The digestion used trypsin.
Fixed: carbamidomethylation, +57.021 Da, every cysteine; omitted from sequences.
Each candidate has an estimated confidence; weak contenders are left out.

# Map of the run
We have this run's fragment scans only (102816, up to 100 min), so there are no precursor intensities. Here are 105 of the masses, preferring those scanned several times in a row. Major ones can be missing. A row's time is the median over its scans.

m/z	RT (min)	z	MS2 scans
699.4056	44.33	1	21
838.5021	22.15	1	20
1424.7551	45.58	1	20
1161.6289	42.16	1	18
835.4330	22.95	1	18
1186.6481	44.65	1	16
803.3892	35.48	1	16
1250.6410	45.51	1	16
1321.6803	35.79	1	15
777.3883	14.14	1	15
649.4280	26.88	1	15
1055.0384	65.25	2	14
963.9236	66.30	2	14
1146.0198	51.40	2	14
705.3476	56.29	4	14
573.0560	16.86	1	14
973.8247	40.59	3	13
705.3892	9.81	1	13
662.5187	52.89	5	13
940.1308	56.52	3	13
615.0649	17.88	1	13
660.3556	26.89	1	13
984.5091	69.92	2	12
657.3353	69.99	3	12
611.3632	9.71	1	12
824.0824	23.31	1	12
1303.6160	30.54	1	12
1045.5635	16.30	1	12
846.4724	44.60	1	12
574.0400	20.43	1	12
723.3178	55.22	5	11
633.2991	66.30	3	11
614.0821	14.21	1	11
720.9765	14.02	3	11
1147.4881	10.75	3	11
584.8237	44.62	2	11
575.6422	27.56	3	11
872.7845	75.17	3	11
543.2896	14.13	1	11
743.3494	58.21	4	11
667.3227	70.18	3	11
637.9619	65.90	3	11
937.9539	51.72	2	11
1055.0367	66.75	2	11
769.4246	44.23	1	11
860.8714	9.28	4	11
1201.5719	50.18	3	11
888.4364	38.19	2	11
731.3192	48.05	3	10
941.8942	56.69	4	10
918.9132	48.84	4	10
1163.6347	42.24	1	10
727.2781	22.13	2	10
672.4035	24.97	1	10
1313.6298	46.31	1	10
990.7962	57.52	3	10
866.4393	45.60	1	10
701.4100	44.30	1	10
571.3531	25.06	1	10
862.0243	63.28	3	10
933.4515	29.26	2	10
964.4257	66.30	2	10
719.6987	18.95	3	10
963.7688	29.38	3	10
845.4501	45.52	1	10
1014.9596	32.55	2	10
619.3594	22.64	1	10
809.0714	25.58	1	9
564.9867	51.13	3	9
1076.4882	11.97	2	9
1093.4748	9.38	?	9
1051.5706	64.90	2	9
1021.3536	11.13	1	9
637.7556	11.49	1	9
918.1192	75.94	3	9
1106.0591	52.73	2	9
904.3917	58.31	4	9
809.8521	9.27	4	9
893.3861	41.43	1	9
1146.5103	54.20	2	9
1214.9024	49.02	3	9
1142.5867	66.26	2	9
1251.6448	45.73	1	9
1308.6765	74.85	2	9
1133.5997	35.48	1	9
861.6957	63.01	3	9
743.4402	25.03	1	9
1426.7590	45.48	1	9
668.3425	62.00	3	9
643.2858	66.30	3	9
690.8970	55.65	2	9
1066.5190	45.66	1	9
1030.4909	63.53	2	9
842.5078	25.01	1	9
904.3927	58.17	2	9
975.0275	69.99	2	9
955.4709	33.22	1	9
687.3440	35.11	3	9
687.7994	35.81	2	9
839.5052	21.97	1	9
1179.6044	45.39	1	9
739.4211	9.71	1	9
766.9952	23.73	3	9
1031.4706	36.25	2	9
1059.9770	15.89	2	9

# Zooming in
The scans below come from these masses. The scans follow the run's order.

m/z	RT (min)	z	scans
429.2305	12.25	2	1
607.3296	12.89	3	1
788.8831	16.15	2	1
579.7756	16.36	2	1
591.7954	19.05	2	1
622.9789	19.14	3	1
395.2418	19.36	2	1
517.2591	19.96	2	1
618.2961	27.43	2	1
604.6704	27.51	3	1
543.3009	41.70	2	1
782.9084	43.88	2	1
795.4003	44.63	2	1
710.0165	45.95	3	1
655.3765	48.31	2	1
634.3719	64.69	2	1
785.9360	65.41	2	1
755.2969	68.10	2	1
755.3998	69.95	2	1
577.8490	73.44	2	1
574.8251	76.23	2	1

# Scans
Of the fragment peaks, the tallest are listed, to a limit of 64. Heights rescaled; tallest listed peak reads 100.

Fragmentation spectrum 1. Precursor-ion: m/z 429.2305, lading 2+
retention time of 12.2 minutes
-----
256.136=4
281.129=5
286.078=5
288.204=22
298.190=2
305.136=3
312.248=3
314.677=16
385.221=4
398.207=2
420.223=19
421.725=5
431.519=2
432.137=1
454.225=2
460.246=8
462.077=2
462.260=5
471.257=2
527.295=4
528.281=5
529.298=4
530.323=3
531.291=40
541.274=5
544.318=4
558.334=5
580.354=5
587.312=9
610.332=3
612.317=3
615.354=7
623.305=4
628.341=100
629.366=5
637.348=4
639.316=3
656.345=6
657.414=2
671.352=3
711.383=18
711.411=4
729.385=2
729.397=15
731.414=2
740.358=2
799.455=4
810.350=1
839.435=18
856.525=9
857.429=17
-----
Best match: GATPAGDLR [almost certain, 99%]
Assigned peaks: 288.204 y(2), 314.677 y(6)^2, 385.221 y(3)-H2O, 398.207 b(5), 420.223 prec-H2O^2, 460.246 y(4), 531.291 y(5), 610.332 y(6)-H2O, 628.341 y(6), 711.383 y(7)-H2O, 729.385 y(7)

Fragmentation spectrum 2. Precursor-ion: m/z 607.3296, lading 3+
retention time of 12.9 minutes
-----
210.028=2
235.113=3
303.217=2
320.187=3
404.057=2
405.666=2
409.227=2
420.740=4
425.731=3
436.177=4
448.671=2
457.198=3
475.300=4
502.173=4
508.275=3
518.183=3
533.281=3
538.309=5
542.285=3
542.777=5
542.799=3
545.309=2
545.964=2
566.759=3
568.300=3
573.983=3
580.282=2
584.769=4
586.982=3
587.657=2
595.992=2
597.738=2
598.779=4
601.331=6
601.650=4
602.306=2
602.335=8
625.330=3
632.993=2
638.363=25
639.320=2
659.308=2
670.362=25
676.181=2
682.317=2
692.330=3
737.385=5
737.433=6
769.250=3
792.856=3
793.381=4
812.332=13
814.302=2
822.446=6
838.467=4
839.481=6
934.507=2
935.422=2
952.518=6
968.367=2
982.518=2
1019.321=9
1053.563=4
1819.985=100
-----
Best match: RQAVTNPTNTVYATKR [almost certain, 99%]
Assigned peaks: 303.217 y(2), 425.731 b(8)-H2O^2, 475.300 y(4), 533.281 b(10)-H2O^2, 538.309 b(5)-H2O, 542.285 b(10)^2, 601.331 prec-H2O^3, 601.650 prec-NH3^3, 638.363 y(5), 670.362 b(6), 737.433 y(6), 838.467 y(7), 934.507 y(8)-H2O, 952.518 y(8), 982.518 b(9), 1053.563 y(9), 1819.985 prec

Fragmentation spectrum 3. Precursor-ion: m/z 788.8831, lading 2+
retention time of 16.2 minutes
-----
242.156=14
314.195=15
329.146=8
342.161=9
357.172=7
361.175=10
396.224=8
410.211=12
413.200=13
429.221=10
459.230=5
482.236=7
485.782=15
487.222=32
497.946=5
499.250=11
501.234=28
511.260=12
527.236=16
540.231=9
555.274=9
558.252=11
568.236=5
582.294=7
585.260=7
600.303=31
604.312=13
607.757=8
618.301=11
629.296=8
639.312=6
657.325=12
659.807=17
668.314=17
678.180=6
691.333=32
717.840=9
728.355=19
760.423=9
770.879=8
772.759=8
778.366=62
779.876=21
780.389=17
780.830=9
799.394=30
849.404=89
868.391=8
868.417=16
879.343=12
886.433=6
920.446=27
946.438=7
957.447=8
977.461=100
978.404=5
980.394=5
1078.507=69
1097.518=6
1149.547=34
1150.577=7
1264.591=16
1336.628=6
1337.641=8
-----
Best match: AAVADATGAASSAATDAR [highly likely, 90%]
Assigned peaks: 410.211 b(5)-H2O, 499.250 b(6), 582.294 b(7)-H2O, 600.303 b(7), 604.312 y(6), 639.312 b(8)-H2O, 657.325 b(8), 659.807 y(15)-NH3^2, 668.314 y(15)^2, 691.333 y(7), 717.840 y(16)^2, 728.355 b(9), 778.366 y(8), 779.876 prec-H2O^2, 799.394 b(10), 849.404 y(9), 868.417 b(11)-H2O, 886.433 b(11), 920.446 y(10), 977.461 y(11), 1078.507 y(12), 1097.518 b(14)-H2O, 1149.547 y(13), 1264.591 y(14)

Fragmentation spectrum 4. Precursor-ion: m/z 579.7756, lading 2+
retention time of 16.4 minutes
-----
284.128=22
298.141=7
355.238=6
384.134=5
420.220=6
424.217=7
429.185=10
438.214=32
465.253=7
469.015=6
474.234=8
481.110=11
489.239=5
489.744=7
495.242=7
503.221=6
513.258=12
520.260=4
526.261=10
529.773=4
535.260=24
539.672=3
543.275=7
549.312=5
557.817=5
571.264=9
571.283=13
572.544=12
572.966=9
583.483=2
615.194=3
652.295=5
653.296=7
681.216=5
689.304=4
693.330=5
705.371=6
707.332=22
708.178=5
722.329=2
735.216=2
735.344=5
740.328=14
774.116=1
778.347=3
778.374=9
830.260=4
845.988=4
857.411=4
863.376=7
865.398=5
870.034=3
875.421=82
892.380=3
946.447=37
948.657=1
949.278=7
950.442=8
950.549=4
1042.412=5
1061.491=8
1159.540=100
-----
Best match: PDAPAEASTSGR [almost certain, 99%]
Assigned peaks: 284.128 b(3), 298.141 int. PAE, 420.220 y(4), 438.214 y(9)^2, 489.239 y(5)-H2O, 571.264 prec-NH3^2, 652.295 b(7), 707.332 y(7), 778.374 y(8), 857.411 y(9)-H2O, 875.421 y(9), 1061.491 y(11)

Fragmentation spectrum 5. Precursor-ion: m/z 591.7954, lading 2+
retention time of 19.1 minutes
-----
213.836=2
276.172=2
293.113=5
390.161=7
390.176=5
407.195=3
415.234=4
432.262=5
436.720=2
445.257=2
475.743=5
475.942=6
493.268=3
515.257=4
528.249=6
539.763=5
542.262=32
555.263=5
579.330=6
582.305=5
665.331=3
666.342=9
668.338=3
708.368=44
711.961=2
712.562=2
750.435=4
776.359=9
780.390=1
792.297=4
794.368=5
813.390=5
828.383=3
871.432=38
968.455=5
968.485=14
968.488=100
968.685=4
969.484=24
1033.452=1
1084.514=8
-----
Best match: VDPYEFKER [almost certain, 99%]
Assigned peaks: 415.234 y(3)-NH3, 432.262 y(3), 475.743 y(7)-H2O^2, 542.262 y(8)^2, 579.330 y(4), 665.331 int. PYEFK, 708.368 y(5), 871.432 y(6), 968.485 y(7)

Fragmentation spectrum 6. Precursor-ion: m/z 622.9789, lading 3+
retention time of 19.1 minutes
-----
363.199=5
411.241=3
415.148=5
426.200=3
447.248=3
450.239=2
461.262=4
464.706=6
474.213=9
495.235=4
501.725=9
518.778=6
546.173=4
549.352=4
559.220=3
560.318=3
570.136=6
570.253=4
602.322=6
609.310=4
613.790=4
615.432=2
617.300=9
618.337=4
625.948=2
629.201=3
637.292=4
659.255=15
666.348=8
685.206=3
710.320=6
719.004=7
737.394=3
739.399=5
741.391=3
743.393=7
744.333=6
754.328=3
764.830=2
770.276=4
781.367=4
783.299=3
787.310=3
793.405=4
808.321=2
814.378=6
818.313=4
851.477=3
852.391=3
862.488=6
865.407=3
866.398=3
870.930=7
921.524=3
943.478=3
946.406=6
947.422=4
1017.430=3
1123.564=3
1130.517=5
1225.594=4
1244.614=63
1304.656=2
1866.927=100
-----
Best match: KGAADEATSDALAKEYAR [highly likely, 90%]
Assigned peaks: 426.200 b(5)-NH3, 461.262 y(8)^2, 464.706 b(10)-H2O^2, 518.778 y(9)^2, 617.300 prec-NH3^3, 666.348 y(5), 737.394 y(6), 921.524 y(8), 946.406 b(10), 1017.430 b(11), 1123.564 y(10), 1130.517 b(12)

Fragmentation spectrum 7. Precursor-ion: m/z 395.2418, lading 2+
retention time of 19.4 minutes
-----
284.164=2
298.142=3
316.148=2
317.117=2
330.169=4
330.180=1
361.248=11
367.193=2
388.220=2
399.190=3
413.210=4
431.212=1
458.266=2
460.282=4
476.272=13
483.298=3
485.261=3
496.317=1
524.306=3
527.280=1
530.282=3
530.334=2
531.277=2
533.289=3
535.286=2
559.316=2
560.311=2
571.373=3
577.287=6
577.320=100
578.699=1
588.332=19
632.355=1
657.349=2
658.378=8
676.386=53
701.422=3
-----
Best match: LVTDLTK [highly likely, 85%]
Assigned peaks: 298.142 int. VTD-H2O, 316.148 int. VTD, 330.180 y(6)-NH3^2, 361.248 y(3), 431.212 int. TDLT, 458.266 y(4)-H2O, 476.272 y(4), 524.306 b(5)-H2O, 559.316 y(5)-H2O, 577.320 y(5), 658.378 y(6)-H2O, 676.386 y(6)

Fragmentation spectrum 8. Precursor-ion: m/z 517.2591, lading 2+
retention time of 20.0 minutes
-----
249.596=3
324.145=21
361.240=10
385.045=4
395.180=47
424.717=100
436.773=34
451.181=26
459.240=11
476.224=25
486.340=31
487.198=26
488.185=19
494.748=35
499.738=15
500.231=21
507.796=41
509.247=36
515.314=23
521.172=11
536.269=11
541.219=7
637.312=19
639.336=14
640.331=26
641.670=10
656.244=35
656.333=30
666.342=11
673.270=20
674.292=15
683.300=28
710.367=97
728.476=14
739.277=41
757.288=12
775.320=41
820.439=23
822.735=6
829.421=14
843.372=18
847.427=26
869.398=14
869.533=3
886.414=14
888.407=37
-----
Best match: WHAYDTIK [almost certain, 98%]
Assigned peaks: 324.145 b(2), 361.240 y(3), 395.180 b(3), 451.181 int. AYDT, 459.240 y(4)-NH3, 639.336 y(5), 673.270 b(5), 710.367 y(6), 829.421 y(7)-H2O, 847.427 y(7), 869.398 b(7)-H2O

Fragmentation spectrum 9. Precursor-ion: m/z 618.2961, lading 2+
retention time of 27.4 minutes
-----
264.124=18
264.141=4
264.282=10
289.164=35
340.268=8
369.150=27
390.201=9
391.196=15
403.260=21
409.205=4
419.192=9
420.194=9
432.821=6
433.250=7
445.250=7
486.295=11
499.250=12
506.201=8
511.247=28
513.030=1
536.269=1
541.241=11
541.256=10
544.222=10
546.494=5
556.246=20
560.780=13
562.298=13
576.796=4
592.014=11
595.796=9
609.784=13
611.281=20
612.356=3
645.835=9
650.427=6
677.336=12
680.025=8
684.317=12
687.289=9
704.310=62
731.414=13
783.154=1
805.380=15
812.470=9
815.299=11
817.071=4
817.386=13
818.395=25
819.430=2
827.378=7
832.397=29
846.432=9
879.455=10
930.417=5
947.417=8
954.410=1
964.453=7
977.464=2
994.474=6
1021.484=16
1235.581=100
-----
Best match: DVGFIYHN[Deamidated]NR [almost certain, 98%]
Assigned peaks: 289.164 y(2), 391.196 a(4), 409.205 y(6)^2, 419.192 b(4), 511.247 y(8)^2, 541.241 y(4), 560.780 y(9)^2, 609.784 prec-NH3^2, 677.336 b(6)-H2O, 687.289 y(5)-NH3, 704.310 y(5), 817.386 y(6), 832.397 b(7), 930.417 b(8)-NH3, 947.417 b(8), 964.453 y(7), 1021.484 y(8), 1235.581 prec

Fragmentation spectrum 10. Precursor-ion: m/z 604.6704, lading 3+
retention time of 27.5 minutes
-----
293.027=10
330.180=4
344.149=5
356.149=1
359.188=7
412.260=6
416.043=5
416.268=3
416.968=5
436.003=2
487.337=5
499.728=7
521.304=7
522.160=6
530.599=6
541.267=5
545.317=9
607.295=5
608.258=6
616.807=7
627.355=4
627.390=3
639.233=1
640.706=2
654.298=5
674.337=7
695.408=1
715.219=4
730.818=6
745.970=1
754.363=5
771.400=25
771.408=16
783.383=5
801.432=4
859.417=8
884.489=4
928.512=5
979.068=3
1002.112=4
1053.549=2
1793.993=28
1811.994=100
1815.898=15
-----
Best match: EAKETLQKLPEEIQR [highly likely, 90%]
Assigned peaks: 416.268 y(3), 521.304 b(9)^2, 541.267 b(5)-H2O, 627.355 y(10)^2, 674.337 y(5), 754.363 y(6)-NH3, 771.400 y(6), 783.383 b(7)-NH3, 884.489 y(7), 928.512 b(8), 1811.994 prec

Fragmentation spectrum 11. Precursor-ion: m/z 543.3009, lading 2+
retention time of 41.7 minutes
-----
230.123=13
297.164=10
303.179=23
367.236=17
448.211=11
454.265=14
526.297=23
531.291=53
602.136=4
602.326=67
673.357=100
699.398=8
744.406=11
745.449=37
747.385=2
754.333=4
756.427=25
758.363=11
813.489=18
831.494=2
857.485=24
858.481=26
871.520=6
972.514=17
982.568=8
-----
Best match: LDLAAADLAGR [almost certain, 99%]
Assigned peaks: 303.179 y(3), 531.291 y(5), 602.326 y(6), 673.357 y(7), 744.406 y(8), 857.485 y(9), 858.481 y(9) iso1, 972.514 y(10)

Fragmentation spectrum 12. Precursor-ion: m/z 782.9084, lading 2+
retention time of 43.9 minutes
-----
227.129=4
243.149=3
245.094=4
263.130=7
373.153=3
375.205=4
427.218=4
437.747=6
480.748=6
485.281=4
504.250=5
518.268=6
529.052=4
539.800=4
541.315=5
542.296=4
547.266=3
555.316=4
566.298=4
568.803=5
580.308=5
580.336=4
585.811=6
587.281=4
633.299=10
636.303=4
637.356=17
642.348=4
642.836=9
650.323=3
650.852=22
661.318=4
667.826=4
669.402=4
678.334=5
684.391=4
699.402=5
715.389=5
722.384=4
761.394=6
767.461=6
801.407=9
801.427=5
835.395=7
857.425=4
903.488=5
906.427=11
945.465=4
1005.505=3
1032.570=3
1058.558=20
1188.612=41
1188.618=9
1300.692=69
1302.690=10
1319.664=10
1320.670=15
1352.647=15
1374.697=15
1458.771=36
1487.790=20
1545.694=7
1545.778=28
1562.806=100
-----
Best match: NKQFDKPTVEIWG isolated at M+3 [almost certain, 99%]
Assigned peaks: 243.149 b(2), 375.205 y(3), 427.218 int. PTVE, 504.250 y(4), 518.268 b(4), 633.299 b(5), 650.852 b(11)^2, 715.389 y(12)-H2O^2, 761.394 b(6), 801.407 y(7), 1058.558 b(9), 1300.692 b(11), 1319.664 y(11), 1320.670 y(11) iso1

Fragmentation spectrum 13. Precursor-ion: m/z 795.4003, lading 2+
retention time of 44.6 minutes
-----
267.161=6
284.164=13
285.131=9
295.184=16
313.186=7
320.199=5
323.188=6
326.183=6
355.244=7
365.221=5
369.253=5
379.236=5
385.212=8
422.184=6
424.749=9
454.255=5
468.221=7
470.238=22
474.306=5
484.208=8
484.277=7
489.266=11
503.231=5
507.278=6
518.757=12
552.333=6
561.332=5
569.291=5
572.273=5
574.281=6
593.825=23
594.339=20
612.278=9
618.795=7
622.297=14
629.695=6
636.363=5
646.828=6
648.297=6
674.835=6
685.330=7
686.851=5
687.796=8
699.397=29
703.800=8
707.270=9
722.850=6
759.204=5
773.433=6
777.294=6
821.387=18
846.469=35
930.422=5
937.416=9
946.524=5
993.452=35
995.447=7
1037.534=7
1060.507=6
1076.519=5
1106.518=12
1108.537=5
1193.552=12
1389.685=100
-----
Best match: not identified

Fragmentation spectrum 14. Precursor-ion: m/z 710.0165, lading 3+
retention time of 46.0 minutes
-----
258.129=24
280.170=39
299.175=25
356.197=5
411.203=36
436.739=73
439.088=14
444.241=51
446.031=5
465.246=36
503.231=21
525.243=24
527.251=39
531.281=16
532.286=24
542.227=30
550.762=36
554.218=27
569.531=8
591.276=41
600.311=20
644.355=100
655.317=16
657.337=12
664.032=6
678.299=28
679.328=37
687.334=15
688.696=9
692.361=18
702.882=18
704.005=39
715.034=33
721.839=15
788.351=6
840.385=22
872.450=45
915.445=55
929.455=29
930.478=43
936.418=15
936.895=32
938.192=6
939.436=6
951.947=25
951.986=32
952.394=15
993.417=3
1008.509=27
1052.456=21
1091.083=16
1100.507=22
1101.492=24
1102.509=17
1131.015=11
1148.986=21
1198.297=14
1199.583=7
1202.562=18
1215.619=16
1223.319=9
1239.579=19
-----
Best match: LNAGWEKDADVGPMISPEAK [highly likely, 90%]
Assigned peaks: 299.175 b(3), 356.197 b(4), 436.739 y(8)^2, 444.241 y(4), 465.246 y(9)^2, 525.243 b(5)-NH3, 531.281 y(5), 550.762 b(10)^2, 591.276 b(11)-H2O^2, 644.355 y(6), 655.317 int. PMISPE, 704.005 prec-H2O^3, 872.450 y(8), 915.445 y(17)^2, 1100.507 b(10), 1199.583 b(11), 1239.579 b(12)-NH3

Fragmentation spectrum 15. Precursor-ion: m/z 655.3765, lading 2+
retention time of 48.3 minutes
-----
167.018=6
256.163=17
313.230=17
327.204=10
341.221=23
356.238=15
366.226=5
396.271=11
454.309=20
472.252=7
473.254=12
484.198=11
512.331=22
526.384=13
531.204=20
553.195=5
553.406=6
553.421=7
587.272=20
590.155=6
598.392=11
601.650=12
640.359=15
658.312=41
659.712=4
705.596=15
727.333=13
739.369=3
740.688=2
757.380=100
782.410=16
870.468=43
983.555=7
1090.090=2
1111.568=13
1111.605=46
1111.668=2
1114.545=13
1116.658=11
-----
Best match: VVGALLVADPEAR [almost certain, 99%]
Assigned peaks: 256.163 b(3), 327.204 b(4), 472.252 y(4), 587.272 y(5), 658.312 y(6), 739.369 y(7)-H2O, 757.380 y(7), 870.468 y(8), 983.555 y(9), 1111.605 y(11)

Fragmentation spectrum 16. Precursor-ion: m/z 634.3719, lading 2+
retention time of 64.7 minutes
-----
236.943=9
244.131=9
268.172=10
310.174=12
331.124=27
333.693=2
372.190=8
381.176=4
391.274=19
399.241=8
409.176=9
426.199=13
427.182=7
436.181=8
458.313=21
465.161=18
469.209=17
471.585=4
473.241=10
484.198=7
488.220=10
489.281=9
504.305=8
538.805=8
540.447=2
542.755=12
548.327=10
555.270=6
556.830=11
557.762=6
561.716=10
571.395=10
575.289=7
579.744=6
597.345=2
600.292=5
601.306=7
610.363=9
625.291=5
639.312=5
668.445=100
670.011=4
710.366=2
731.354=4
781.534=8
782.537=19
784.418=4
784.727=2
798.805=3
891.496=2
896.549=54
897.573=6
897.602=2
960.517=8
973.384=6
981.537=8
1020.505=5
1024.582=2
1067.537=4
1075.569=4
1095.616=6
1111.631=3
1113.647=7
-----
Best match: GVSQDLPIGLLR [almost certain, 99%]
Assigned peaks: 244.131 b(3), 331.124 int. SQD, 372.190 b(4), 391.274 y(7)^2, 458.313 y(4), 469.209 b(5)-H2O, 504.305 y(9)-NH3^2, 571.395 y(5), 597.345 y(11)-NH3^2, 600.292 b(6), 668.445 y(6), 781.534 y(7), 896.549 y(8), 1111.631 y(10)

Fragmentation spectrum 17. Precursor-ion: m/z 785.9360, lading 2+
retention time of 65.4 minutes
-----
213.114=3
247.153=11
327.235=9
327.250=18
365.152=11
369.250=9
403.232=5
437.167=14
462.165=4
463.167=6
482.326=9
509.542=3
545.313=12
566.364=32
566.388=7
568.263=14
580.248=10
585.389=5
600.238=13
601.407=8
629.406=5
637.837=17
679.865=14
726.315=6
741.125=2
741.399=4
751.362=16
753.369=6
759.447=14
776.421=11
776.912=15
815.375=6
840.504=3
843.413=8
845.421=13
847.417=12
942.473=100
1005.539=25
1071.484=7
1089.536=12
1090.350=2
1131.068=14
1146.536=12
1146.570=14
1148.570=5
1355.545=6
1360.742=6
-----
Best match: VILVGFPGGPVCVEK [highly likely, 90%]
Assigned peaks: 601.407 a(6), 629.406 b(6), 679.865 y(13)^2, 840.504 b(9), 845.421 y(8), 942.473 y(9), 1089.536 y(10), 1146.570 y(11)

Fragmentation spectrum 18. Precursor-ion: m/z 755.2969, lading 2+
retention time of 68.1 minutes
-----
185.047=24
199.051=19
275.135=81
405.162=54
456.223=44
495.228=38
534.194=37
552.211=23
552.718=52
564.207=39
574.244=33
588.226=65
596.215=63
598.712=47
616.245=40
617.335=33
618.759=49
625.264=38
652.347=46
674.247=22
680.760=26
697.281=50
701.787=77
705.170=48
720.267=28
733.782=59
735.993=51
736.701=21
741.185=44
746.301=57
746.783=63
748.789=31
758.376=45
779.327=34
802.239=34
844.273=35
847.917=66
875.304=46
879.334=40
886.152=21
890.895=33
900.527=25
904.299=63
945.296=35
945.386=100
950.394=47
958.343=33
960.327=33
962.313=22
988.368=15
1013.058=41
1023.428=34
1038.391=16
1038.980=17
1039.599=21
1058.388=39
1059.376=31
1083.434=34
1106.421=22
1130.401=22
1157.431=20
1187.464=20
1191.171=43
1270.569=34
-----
Best match: no confident match

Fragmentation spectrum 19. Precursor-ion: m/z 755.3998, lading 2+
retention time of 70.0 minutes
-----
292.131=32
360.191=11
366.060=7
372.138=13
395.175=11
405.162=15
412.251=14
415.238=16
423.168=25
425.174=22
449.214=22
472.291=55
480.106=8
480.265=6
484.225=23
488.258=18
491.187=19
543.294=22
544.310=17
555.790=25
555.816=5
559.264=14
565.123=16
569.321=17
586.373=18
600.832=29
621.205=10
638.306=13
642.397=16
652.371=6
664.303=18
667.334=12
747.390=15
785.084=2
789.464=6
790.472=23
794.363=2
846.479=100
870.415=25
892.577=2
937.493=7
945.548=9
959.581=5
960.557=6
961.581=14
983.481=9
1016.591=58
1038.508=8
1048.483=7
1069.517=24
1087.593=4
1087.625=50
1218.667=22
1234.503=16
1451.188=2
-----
Best match: YQMAGLGFGLPLSR [almost certain, 99%]
Assigned peaks: 292.131 b(2), 395.175 a(3), 405.162 b(3)-H2O, 415.238 y(8)-NH3^2, 423.168 b(3), 472.291 y(4), 544.310 y(11)^2, 600.832 y(12)-H2O^2, 642.397 y(6), 664.303 b(6), 789.464 y(7), 846.479 y(8), 959.581 y(9), 1016.591 y(10), 1038.508 b(10), 1087.625 y(11), 1218.667 y(12)

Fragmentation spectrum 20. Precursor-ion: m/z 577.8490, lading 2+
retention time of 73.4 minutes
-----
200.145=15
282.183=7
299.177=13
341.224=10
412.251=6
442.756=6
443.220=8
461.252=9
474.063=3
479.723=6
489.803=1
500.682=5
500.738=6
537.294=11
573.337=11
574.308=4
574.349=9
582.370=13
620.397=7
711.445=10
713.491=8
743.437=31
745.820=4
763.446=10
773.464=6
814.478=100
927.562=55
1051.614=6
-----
Best match: NLLAGLLEGVR [highly likely, 90%]
Assigned peaks: 341.224 b(3), 412.251 b(4), 443.220 y(4)-NH3, 573.337 y(5), 582.370 b(6), 743.437 y(7), 814.478 y(8), 927.562 y(9)

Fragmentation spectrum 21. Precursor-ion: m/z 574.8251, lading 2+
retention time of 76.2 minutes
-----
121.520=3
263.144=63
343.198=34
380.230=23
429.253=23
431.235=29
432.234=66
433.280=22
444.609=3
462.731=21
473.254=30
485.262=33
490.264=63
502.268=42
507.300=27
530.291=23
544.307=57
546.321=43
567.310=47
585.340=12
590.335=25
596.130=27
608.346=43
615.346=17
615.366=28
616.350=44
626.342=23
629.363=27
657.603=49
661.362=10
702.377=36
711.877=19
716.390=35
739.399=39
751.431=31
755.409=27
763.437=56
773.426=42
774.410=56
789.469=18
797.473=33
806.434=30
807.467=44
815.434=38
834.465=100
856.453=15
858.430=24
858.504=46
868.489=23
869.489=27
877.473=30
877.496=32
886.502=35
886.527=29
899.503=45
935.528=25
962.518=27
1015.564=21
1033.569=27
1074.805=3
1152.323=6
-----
Best match: TVAAPSVFIFP [almost certain, 99%]
Assigned peaks: 263.144 y(2), 343.198 b(4), 608.346 b(7)-H2O, 626.342 b(7), 755.409 b(8)-H2O, 773.426 b(8), 806.434 y(7), 858.504 a(9), 868.489 b(9)-H2O, 877.473 y(8), 886.502 b(9), 1015.564 b(10)-H2O, 1033.569 b(10)

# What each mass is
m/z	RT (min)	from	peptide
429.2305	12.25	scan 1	GATPAGDLR
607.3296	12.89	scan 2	RQAVTNPTNTVYATKR
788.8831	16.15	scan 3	AAVADATGAASSAATDAR
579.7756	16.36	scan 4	PDAPAEASTSGR
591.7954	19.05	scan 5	VDPYEFKER
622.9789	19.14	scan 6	KGAADEATSDALAKEYAR
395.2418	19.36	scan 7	LVTDLTK
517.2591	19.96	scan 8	WHAYDTIK
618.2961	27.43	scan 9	DVGFIYHN[Deamidated]NR
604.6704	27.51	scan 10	EAKETLQKLPEEIQR
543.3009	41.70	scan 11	LDLAAADLAGR
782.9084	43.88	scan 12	NKQFDKPTVEIWG isolated at M+3
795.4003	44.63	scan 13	not assigned
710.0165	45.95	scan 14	LNAGWEKDADVGPMISPEAK
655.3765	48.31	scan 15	VVGALLVADPEAR
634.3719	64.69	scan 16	GVSQDLPIGLLR
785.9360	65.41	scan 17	VILVGFPGGPVCVEK
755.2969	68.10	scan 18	not assigned
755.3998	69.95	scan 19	YQMAGLGFGLPLSR
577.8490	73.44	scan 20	NLLAGLLEGVR
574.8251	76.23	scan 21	TVAAPSVFIFP